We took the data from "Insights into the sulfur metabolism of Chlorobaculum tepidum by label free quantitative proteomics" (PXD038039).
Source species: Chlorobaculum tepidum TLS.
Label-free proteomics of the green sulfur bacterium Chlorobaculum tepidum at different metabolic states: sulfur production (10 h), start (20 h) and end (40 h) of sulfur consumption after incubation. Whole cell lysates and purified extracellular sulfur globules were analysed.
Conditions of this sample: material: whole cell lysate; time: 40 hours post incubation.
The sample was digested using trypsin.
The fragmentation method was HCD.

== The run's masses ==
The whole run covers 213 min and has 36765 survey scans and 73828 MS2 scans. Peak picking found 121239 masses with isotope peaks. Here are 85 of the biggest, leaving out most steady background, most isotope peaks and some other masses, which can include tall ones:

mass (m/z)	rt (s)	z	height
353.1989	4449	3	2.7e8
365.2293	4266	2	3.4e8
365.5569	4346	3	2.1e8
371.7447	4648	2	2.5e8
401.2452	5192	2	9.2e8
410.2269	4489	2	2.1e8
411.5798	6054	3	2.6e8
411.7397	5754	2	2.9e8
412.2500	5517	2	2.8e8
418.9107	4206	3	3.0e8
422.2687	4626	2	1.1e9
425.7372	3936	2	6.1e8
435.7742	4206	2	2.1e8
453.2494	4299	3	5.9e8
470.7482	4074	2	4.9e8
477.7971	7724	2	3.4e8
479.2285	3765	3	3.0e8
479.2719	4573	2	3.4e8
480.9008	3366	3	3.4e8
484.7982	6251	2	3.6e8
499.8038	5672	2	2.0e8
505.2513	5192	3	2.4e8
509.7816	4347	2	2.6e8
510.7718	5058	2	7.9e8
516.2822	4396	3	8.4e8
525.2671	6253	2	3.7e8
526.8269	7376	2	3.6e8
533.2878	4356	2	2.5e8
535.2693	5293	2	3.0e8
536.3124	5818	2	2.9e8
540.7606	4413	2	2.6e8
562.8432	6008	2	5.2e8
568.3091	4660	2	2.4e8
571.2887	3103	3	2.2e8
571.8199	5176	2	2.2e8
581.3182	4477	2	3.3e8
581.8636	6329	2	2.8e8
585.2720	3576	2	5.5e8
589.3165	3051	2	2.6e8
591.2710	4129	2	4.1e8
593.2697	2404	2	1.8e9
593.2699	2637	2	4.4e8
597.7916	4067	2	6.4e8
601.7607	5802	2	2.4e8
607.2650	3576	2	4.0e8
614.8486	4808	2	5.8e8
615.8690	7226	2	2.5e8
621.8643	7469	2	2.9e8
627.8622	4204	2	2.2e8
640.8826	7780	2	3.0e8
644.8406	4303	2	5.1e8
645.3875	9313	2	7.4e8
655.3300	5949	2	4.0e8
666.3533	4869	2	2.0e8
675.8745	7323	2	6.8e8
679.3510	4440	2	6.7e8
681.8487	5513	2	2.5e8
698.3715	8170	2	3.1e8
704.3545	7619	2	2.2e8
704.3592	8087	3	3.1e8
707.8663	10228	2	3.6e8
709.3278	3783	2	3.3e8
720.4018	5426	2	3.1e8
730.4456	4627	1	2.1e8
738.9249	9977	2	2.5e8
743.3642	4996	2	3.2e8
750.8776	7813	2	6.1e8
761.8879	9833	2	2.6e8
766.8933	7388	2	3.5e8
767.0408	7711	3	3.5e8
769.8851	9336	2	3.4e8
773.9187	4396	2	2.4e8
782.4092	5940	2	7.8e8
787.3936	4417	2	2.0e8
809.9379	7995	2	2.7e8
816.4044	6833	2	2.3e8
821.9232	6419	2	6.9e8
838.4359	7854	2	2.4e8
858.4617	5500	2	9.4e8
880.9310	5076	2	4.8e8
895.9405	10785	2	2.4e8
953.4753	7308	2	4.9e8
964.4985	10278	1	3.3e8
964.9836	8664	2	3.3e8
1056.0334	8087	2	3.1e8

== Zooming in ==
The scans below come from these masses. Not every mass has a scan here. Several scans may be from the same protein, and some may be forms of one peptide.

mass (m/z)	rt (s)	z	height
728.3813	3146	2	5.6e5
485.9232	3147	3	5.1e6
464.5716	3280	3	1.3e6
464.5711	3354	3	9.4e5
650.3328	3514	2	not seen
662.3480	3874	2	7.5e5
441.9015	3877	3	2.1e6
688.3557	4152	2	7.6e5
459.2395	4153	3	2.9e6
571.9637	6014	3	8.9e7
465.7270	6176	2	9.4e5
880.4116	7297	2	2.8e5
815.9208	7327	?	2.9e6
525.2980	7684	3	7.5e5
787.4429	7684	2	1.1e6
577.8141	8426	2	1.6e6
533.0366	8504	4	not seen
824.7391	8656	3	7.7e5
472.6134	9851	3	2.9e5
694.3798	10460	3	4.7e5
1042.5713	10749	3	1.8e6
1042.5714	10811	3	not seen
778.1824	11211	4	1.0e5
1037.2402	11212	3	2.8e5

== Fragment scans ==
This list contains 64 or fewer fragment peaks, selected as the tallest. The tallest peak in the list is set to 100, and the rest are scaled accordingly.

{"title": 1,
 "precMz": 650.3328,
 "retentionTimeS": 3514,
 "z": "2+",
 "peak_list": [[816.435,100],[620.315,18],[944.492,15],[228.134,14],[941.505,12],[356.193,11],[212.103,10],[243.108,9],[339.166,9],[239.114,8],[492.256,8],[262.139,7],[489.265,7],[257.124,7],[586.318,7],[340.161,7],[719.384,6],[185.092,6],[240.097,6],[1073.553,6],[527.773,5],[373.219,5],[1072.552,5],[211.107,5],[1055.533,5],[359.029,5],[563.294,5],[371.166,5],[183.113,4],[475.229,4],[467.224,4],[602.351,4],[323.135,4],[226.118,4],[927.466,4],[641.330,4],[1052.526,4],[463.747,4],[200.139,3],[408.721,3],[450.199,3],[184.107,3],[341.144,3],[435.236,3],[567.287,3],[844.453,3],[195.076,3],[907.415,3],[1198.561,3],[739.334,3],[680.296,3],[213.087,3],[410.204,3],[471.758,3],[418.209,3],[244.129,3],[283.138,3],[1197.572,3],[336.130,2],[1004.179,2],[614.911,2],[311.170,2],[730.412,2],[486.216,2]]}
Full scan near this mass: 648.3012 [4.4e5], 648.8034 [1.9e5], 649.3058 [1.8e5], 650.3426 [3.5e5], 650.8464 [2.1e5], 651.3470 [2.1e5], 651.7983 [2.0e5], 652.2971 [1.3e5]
ID: QTEPNQINIDK
Assignment confidence: 0.99
Marked peaks: b2-H2O at 212.103, b2-NH3 at 213.087, y2-H2O at 244.129, y2 at 262.139, b3-H2O at 341.144, y4 at 489.265, y5 at 602.351, prec-H2O^2 at 641.330, b6-H2O at 680.296, y6 at 730.412, y7 at 844.453, y8 at 941.505
Probably mixed in: LNQQPVGAGPYR, charge 2, m/z 650.34; its peaks: b2 at 228.134, b3 at 356.193, y3 at 435.236, y4 at 492.256, y5 at 563.294, y6 at 620.315, y7 at 719.384, y8 at 816.435, y9 at 944.492, y10 at 1072.552

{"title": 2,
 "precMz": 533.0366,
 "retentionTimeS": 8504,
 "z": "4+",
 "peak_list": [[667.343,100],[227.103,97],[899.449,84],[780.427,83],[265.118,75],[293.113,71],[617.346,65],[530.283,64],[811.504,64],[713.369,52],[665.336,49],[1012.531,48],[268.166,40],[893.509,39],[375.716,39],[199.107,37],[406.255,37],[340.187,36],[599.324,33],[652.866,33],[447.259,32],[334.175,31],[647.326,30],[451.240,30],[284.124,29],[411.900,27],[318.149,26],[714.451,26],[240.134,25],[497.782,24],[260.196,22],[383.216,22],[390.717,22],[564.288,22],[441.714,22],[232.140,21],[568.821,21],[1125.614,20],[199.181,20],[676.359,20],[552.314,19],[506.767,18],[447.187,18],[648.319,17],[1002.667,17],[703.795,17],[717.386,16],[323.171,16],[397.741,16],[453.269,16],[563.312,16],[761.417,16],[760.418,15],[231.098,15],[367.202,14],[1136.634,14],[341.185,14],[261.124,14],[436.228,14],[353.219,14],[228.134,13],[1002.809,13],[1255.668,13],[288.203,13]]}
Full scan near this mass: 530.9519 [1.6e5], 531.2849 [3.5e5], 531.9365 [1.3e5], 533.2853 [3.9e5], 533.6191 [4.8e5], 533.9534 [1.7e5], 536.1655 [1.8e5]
ID: LNAHQTIPEILWNSHSLR
Assignment confidence: 0.99
Marked peaks: b2 at 228.134, y2 at 288.203, internal IPE at 340.187, b4 at 436.228, y7-NH3^2 at 441.714, y11^3 at 451.240, internal IPEI at 453.269, y8^2 at 506.767, y9^2 at 563.312, b5 at 564.288, y5 at 599.324, b6-H2O at 647.326, b6 at 665.336, y11^2 at 676.359, y6 at 713.369, y7 at 899.449, y8 at 1012.531, y9 at 1125.614

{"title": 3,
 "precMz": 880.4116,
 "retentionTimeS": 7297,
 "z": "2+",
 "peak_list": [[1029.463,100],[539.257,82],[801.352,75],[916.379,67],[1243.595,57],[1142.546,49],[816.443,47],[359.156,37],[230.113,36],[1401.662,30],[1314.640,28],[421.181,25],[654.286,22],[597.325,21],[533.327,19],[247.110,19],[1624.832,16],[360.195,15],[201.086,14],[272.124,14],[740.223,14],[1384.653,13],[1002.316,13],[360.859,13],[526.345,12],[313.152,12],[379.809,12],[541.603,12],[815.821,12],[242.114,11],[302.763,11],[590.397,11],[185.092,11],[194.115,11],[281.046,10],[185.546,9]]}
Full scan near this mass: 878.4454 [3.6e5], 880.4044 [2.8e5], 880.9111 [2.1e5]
ID: SAAESATLLDFDSNYR
Assignment confidence: 0.99
Marked peaks: internal AE at 201.086, b3 at 230.113, internal AAE at 272.124, b4 at 359.156, y4 at 539.257, y5 at 654.286, y6 at 801.352, y7 at 916.379, y8 at 1029.463, y9 at 1142.546, y10 at 1243.595, y11 at 1314.640, y12 at 1401.662

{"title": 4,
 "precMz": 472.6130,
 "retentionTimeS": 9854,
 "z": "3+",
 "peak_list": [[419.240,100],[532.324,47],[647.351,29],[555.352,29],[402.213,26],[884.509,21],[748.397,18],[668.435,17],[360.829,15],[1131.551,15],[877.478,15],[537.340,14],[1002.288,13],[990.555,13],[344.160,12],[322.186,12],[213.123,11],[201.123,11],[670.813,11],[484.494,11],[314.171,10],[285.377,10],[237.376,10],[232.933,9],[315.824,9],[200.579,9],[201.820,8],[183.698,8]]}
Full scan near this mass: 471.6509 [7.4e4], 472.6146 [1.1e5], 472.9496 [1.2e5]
ID: KILAELTDLPFR
Assignment confidence: 0.99
Marked peaks: internal LAE at 314.171, y2 at 322.186, y3-NH3 at 402.213, y3 at 419.240, y4 at 532.324, b5-H2O at 537.340, b5 at 555.352, y5 at 647.351, b6 at 668.435, y6 at 748.397, b8 at 884.509

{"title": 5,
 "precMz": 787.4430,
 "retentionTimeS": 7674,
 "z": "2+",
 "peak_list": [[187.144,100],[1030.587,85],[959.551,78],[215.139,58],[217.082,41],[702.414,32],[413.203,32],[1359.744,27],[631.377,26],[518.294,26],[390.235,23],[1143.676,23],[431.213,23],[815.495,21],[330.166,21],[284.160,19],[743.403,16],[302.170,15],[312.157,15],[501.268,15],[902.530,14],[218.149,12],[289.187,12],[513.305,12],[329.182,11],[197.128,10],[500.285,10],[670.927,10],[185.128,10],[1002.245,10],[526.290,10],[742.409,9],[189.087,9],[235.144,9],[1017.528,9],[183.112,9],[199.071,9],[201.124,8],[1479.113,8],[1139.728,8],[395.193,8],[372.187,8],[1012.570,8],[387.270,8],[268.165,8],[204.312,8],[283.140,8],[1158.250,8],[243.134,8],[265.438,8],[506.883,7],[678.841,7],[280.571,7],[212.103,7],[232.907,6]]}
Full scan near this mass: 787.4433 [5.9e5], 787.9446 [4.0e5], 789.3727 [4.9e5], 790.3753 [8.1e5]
ID: TLSEIAGSLAIQTAAK
Assignment confidence: 0.99
Marked peaks: internal IA at 185.128, a2 at 187.144, internal SE-CO at 189.087, b2-H2O at 197.128, internal SE-H2O at 199.071, y2-NH3 at 201.124, b2 at 215.139, internal SE at 217.082, y2 at 218.149, internal EI at 243.134, b3-H2O at 284.160, y3 at 289.187, b3 at 302.170, internal LSE-H2O at 312.157, internal IAGS at 329.182, internal LSE at 330.166, internal QTAA at 372.187, y4 at 390.235, b4-H2O at 413.203, b4 at 431.213, y5-H2O at 500.285, y5-NH3 at 501.268, y5 at 518.294, b5-H2O at 526.290, y6 at 631.377, y7 at 702.414, y8 at 815.495, y9 at 902.530, y10 at 959.551, y11-H2O at 1012.570, y11 at 1030.587, y12 at 1143.676, y14 at 1359.744

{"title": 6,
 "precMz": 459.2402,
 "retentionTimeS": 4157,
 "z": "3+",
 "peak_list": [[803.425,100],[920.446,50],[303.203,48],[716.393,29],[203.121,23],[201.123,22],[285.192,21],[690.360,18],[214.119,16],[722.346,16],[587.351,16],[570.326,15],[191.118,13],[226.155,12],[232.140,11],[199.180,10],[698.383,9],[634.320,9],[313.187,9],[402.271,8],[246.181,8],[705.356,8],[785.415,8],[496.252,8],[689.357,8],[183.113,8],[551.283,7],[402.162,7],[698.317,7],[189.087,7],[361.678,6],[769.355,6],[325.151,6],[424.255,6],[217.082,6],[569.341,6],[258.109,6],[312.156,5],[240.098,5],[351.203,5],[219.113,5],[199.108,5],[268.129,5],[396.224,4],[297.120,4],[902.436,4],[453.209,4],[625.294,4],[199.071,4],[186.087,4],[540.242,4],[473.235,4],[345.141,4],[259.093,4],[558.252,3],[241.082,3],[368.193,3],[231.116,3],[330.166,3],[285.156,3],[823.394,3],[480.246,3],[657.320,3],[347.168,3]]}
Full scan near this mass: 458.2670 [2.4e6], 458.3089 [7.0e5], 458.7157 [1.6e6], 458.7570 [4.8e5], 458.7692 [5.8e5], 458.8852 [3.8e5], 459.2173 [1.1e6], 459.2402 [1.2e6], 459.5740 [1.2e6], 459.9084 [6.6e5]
ID: VMPKPTPESSFR
Assignment confidence: 0.99
Marked peaks: a2 at 203.121, b2 at 231.116, y6^2 at 361.678, y4 at 496.252, y5 at 625.294, y6 at 722.346, y7 at 823.394, y8-H2O at 902.436, y8 at 920.446
Probably mixed in: FAM(+15.99)AEGFK, charge 2, m/z 458.72; its peaks: b2 at 219.113, y3 at 351.203, y4 at 480.246, y5 at 551.283, y6 at 698.317, y7 at 769.355

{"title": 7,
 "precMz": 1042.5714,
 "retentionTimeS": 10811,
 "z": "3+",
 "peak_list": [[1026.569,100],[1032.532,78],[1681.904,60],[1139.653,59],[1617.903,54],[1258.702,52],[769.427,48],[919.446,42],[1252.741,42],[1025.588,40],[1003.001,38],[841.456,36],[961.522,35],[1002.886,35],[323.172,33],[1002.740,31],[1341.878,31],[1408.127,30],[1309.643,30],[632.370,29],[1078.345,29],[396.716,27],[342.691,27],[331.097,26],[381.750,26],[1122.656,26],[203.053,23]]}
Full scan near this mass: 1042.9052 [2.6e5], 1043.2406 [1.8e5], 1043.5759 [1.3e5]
ID: VSPPQPEELQLLLPGQM(+15.99)LISAVHLGTVSR
Assignment confidence: 0.60
Marked peaks: internal PPQ at 323.172, y6 at 632.370, y7 at 769.427, y16^2 at 841.456, y10 at 1026.569, y21-H2O^2 at 1122.656, y11 at 1139.653, y12 at 1252.741, y16-CH4SO at 1617.903, y16 at 1681.904

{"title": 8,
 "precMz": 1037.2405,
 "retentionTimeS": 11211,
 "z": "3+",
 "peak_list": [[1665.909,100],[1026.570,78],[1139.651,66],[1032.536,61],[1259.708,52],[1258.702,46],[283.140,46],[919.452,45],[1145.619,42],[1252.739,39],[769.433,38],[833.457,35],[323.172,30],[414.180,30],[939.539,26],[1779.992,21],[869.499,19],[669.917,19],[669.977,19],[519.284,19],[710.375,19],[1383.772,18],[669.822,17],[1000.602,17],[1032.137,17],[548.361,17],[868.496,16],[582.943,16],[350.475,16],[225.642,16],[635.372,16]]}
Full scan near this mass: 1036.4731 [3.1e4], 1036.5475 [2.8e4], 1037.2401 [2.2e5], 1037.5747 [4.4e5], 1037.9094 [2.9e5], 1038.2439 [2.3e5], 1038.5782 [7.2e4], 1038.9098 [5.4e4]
ID: VSPPQPEELQLLLPGQMLISAVHLGTVSR
Assignment confidence: 0.90
Marked peaks: internal PGQ at 283.140, internal PPQ at 323.172, internal PGQM at 414.180, y5 at 519.284, internal PEELQL at 710.375, y7 at 769.433, y16^2 at 833.457, y8 at 868.496, y9 at 939.539, y10 at 1026.570, y11 at 1139.651, y12 at 1252.739, y13 at 1383.772, y16 at 1665.909

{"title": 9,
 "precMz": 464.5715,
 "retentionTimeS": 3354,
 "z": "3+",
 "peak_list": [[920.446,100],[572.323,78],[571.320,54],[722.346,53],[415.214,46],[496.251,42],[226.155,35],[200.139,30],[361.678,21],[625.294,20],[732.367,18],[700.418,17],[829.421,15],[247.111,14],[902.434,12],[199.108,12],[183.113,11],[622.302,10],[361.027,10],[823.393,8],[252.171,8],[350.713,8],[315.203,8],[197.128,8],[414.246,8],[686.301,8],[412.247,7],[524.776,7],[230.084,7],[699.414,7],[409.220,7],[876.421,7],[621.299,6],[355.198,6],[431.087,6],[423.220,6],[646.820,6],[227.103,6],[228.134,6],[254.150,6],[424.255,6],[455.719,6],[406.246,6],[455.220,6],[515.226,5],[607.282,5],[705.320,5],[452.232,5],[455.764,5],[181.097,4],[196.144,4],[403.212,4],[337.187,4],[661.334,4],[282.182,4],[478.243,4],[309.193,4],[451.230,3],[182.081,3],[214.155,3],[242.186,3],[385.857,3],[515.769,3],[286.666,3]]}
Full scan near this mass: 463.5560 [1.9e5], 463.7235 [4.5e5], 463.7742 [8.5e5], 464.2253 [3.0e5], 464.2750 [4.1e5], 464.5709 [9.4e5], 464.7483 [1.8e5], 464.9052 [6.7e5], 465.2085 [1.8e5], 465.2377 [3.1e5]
Relative to scan 6, this peptide measures about 15.99 Da heavier. Shared peaks include scan 6's y4, y5, y6, y6^2, y7 and y8. Shifted by that mass: that scan's b2 to 247.111.
ID: VM(+15.99)PKPTPESSFR
Assignment confidence: 0.99
Marked peaks: b2-CH4SO at 183.113, b2 at 247.111, y6^2 at 361.678, y3 at 409.220, internal PKPT at 424.255, y4-H2O at 478.243, y4 at 496.251, y9-H2O^2 at 515.769, y9^2 at 524.776, y5-H2O at 607.282, y5 at 625.294, y11^2 at 646.820, y6-NH3 at 705.320, y6 at 722.346, y7 at 823.393, y8-H2O at 902.434, y8 at 920.446

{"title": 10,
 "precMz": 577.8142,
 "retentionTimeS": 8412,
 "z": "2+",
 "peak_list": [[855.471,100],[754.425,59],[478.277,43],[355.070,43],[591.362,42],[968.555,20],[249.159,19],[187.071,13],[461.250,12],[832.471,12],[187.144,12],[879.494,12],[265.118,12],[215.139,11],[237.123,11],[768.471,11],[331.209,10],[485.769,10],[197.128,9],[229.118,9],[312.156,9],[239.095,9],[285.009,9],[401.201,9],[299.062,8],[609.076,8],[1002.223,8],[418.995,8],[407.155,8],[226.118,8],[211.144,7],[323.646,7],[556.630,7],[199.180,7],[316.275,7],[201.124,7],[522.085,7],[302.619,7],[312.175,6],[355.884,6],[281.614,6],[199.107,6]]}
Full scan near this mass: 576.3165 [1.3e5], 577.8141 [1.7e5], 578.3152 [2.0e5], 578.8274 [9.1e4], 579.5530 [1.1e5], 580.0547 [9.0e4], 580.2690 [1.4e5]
ID: ADITYLFGVR
Assignment confidence: 0.99
Marked peaks: b2 at 187.071, internal IT-CO at 187.144, internal IT-H2O at 197.128, internal DI-CO at 201.124, internal IT at 215.139, internal DI at 229.118, internal TY-CO at 237.123, internal TY at 265.118, y3 at 331.209, b4 at 401.201, y4-NH3 at 461.250, y4 at 478.277, y5 at 591.362, y6 at 754.425, y7 at 855.471, y8 at 968.555

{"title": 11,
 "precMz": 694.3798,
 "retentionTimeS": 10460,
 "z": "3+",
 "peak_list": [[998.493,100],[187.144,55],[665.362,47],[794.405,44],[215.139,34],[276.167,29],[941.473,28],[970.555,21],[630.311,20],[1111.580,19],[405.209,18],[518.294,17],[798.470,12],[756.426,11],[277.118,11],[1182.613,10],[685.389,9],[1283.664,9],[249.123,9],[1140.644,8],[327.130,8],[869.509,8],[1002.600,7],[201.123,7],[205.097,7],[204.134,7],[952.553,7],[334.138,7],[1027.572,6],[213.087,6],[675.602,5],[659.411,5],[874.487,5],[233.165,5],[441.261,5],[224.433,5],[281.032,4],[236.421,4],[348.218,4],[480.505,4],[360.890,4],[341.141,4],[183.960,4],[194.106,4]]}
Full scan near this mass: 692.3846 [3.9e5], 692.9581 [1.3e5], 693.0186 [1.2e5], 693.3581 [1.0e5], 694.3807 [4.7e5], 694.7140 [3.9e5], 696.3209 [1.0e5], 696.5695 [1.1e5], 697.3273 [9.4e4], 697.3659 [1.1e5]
ID: TLIDKNITALGFEFIETR
Assignment confidence: 0.99
Marked peaks: a2 at 187.144, y3-H2O^2 at 194.106, internal GF at 205.097, b2 at 215.139, internal FE-CO at 249.123, y2 at 276.167, internal FE at 277.118, internal GFE at 334.138, y3 at 405.209, b8-H2O^2 at 441.261, y4 at 518.294, y5 at 665.362, b6 at 685.389, y6 at 794.405, b7 at 798.470, y7 at 941.473, b9-H2O at 952.553, b9 at 970.555, y8 at 998.493, y9 at 1111.580, y10 at 1182.613, y11 at 1283.664

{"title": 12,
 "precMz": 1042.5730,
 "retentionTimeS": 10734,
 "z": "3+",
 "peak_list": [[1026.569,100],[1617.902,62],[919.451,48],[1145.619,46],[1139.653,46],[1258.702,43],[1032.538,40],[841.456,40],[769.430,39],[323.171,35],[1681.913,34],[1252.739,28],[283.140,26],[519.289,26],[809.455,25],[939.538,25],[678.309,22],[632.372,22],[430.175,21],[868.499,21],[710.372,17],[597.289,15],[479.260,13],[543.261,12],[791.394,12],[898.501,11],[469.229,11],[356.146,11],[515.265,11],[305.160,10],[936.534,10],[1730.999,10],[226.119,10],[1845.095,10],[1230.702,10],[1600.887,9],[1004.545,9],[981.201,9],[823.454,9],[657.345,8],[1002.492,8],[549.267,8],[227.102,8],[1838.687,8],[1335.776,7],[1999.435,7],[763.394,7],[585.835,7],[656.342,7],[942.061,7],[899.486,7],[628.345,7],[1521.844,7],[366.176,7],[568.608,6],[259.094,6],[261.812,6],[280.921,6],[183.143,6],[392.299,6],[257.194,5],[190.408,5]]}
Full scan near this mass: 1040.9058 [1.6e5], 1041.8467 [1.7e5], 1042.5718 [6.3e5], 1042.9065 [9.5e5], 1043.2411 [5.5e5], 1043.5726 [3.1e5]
Relative to scan 8, this peptide measures about 16.00 Da heavier. The peaks in common include that scan's y5, y7, y8, y9, y10, y11 and y12. Moved by the same mass, divided by the ion's charge: that scan's y16 to 1681.913, y16^2 to 841.456.
ID: VSPPQPEELQLLLPGQM(+15.99)LISAVHLGTVSR
Assignment confidence: 0.90
Marked peaks: internal PGQ at 283.140, internal PPQ at 323.171, internal PEE at 356.146, internal PGQM(+15.99) at 430.175, internal PEEL at 469.229, y5 at 519.289, internal PGQM(+15.99)L at 543.261, internal PPQPE at 549.267, internal PEELQ at 597.289, y6 at 632.372, internal PGQM(+15.99)LI at 656.342, internal PPQPEE at 678.309, internal PEELQL at 710.372, y7 at 769.430, y16-CH4SO^2 at 809.455, y16^2 at 841.456, y8 at 868.499, y9 at 939.538, y10 at 1026.569, y11 at 1139.653, y12 at 1252.739, y13-CH4SO at 1335.776, y16-CH4SO at 1617.902, y16 at 1681.913, y17-CH4SO at 1730.999

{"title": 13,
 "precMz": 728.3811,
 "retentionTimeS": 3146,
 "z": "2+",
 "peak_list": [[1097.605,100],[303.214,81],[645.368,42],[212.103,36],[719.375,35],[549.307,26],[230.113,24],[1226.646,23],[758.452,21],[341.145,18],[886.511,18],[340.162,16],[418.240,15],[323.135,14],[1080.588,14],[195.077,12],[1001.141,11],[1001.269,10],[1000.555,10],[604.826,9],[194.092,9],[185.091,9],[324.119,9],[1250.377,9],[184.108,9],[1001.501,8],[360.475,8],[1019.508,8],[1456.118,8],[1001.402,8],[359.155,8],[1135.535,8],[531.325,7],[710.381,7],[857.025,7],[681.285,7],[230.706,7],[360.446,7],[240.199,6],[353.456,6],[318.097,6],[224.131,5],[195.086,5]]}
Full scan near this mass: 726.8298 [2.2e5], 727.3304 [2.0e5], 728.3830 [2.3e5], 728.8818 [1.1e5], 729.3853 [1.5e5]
Compared with scan 1, the neutral mass is about 156.10 Da heavier. Moved by the same mass: scan 1's y2 to 418.240 (y3 here), y4 to 645.368 (y5 here), y5 to 758.452 (y6 here), y6 to 886.511 (y7 here), y7 to 1000.555 (y8 here).
ID: QTEPNQINIDKR
Assignment confidence: 0.99
Marked peaks: b2-H2O at 212.103, b2 at 230.113, y2 at 303.214, internal PNQ at 340.162, b3-H2O at 341.145, b3 at 359.155, y3 at 418.240, y4 at 531.325, y9^2 at 549.307, y10-H2O^2 at 604.826, y5 at 645.368, b6-NH3 at 681.285, prec-H2O^2 at 719.375, y6 at 758.452, y7 at 886.511, y8 at 1000.555, y9-NH3 at 1080.588, y9 at 1097.605, b10-H2O at 1135.535, y10 at 1226.646

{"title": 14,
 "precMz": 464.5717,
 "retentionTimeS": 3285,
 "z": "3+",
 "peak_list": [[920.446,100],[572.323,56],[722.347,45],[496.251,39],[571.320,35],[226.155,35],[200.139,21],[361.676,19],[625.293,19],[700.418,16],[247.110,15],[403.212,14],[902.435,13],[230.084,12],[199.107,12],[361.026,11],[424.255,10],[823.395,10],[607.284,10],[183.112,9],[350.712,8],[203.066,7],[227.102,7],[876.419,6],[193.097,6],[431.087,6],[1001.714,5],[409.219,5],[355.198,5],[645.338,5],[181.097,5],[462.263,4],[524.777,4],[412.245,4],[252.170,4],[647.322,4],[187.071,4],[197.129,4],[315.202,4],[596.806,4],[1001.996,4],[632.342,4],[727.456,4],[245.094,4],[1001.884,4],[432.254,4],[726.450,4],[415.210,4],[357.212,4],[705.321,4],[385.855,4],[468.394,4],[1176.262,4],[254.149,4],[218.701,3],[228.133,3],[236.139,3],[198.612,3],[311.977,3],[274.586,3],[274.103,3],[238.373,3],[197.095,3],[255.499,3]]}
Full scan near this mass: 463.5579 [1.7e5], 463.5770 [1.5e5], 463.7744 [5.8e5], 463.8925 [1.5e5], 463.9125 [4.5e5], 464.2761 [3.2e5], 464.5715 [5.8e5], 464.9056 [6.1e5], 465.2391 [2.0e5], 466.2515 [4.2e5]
The same precursor as scan 9. Shared peaks include that scan's y3, y4, y5, y6, y6^2, y7, y8 and y9^2.
ID: VM(+15.99)PKPTPESSFR
Assignment confidence: 0.99
Marked peaks: internal PT-H2O at 181.097, b2-CH4SO at 183.112, internal PT at 199.107, internal PK at 226.155, internal PE at 227.102, internal M(+15.99)P at 245.094, b2 at 247.110, y6^2 at 361.676, y3 at 409.219, internal PKPT at 424.255, y4 at 496.251, y9^2 at 524.777, y5-H2O at 607.284, y5 at 625.293, y6-NH3 at 705.321, y6 at 722.347, y7 at 823.395, y8-H2O at 902.435, y8 at 920.446

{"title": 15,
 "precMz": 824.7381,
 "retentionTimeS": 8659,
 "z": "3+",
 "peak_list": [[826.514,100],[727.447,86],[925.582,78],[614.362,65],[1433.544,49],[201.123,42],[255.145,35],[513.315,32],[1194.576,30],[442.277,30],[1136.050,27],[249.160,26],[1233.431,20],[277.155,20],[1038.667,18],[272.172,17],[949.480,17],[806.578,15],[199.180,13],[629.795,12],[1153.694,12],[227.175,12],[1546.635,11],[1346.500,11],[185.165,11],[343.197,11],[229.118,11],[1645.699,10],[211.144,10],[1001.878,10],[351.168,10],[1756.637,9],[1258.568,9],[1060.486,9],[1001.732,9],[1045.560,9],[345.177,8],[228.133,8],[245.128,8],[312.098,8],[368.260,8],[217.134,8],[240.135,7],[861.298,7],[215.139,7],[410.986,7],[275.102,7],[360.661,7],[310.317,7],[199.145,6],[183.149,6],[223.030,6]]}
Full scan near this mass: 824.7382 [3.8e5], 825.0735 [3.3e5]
ID: no confident match

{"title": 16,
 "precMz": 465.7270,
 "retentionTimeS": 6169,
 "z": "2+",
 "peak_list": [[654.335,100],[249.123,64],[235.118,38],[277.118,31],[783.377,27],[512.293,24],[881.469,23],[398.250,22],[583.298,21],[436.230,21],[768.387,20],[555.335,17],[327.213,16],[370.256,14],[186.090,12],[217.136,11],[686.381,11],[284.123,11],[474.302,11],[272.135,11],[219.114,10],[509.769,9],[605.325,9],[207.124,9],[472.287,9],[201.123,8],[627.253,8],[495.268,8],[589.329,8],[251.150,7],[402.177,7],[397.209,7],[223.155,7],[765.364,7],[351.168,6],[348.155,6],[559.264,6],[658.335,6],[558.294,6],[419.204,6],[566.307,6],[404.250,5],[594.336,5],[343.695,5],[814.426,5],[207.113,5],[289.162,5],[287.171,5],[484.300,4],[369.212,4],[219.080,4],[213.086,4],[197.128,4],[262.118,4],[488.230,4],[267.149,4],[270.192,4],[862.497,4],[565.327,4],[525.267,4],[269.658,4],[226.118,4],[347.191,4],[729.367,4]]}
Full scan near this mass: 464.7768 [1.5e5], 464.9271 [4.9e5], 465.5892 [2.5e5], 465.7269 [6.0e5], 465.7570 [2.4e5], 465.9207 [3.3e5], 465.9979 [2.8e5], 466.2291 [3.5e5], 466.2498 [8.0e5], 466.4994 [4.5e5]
ID: FEAFFNR
Assignment confidence: 0.99
Marked peaks: a2 at 249.123, y2-NH3 at 272.135, b2 at 277.118, y2 at 289.162, b3 at 348.155, y3-NH3 at 419.204, y3 at 436.230, y4 at 583.298, y5 at 654.335, y6-H2O at 765.364, y6 at 783.377
Probably mixed in: RLGANAYPHLYGGSSGLK, charge 4, m/z 466.00; its peaks: b2 at 270.192, b3 at 327.213, b4 at 398.250, y4 at 404.250, b5 at 512.293, y7 at 605.325, y8 at 768.387, y9 at 881.469

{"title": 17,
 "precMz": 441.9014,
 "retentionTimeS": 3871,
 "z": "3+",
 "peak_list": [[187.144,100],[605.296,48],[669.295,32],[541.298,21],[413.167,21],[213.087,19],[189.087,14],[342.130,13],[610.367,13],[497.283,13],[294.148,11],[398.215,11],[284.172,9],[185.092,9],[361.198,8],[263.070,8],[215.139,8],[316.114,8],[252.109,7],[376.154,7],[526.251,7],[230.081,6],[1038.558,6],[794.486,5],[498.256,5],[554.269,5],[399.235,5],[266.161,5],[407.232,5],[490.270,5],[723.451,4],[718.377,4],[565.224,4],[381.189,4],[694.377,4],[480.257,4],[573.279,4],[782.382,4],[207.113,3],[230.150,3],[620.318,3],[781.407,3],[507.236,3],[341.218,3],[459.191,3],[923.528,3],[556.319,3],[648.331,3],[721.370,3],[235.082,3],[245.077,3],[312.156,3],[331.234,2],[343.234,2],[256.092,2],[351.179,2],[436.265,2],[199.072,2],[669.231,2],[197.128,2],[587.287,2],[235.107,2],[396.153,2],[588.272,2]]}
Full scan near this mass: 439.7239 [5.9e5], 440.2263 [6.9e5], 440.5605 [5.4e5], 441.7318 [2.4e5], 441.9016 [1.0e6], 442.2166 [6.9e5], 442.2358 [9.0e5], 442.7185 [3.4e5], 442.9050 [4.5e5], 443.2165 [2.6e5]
ID: STPDEAIIVNHK
Assignment confidence: 0.99
Marked peaks: b2 at 189.087, y2-H2O at 266.161, y2 at 284.172, y3-NH3 at 381.189, y3 at 398.215, y4-NH3 at 480.257, y4 at 497.283, y5 at 610.367, y6 at 723.451, y7 at 794.486, y8 at 923.528, y9 at 1038.558
Probably mixed in: TIDM(+15.99)LM(+15.99)K, charge 2, m/z 442.22; its peaks: b2 at 215.139, y2 at 294.148, y3 at 407.232, y4 at 554.269, y5 at 669.295, y6 at 782.382

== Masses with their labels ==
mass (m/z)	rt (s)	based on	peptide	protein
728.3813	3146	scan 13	QTEPNQINIDKR	DUF4412 domain-containing protein (Q8KCD3)
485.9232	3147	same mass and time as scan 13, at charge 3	QTEPNQINIDKR	DUF4412 domain-containing protein (Q8KCD3)
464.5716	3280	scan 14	VM(+15.99)PKPTPESSFR	DUF4412 domain-containing protein (Q8KCD3)
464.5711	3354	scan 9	VM(+15.99)PKPTPESSFR	DUF4412 domain-containing protein (Q8KCD3)
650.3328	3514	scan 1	QTEPNQINIDK	DUF4412 domain-containing protein (Q8KCD3)
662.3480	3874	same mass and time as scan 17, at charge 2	STPDEAIIVNHK	DUF4412 domain-containing protein (Q8KCD3)
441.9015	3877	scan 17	STPDEAIIVNHK	DUF4412 domain-containing protein (Q8KCD3)
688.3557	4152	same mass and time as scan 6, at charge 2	VMPKPTPESSFR	DUF4412 domain-containing protein (Q8KCD3)
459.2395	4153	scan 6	VMPKPTPESSFR	DUF4412 domain-containing protein (Q8KCD3)
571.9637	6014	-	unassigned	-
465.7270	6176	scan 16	FEAFFNR	alanine dehydrogenase (Q8KEN6)
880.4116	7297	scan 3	SAAESATLLDFDSNYR	DUF4412 domain-containing protein (Q8KCD3)
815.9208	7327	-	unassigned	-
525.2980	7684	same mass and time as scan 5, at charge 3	TLSEIAGSLAIQTAAK	alanine dehydrogenase (Q8KEN6)
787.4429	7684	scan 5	TLSEIAGSLAIQTAAK	alanine dehydrogenase (Q8KEN6)
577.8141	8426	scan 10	ADITYLFGVR	DUF4412 domain-containing protein (Q8KCD3)
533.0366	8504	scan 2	LNAHQTIPEILWNSHSLR	alanine dehydrogenase (Q8KEN6)
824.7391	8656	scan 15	unassigned	-
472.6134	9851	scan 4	KILAELTDLPFR	alanine dehydrogenase (Q8KEN6)
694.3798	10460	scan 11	TLIDKNITALGFEFIETR	alanine dehydrogenase (Q8KEN6)
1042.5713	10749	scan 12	VSPPQPEELQLLLPGQM(+15.99)LISAVHLGTVSR	alanine dehydrogenase (Q8KEN6)
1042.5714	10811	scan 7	VSPPQPEELQLLLPGQM(+15.99)LISAVHLGTVSR (uncertain)	alanine dehydrogenase (Q8KEN6), if the peptide is right
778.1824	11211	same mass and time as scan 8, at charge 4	VSPPQPEELQLLLPGQMLISAVHLGTVSR	alanine dehydrogenase (Q8KEN6)
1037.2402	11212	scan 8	VSPPQPEELQLLLPGQMLISAVHLGTVSR	alanine dehydrogenase (Q8KEN6)

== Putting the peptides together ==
- Scans 1, 3, 6, 9, 10, 13, 14 and 17: 6 peptides of DUF4412 domain-containing protein (CT1489, Q8KCD3). These scans cover residues 51-60, 86-97, 108-123, 210-221 and 228-239 of its 256 residues.
- Scans 2, 4, 5, 8, 11, 12 and 16: 6 peptides of alanine dehydrogenase (CT0650, Q8KEN6). These scans cover residues 76-104, 109-126, 135-150, 210-216, 327-344 and 357-368 of its 377 residues. Scan 7 may belong here too.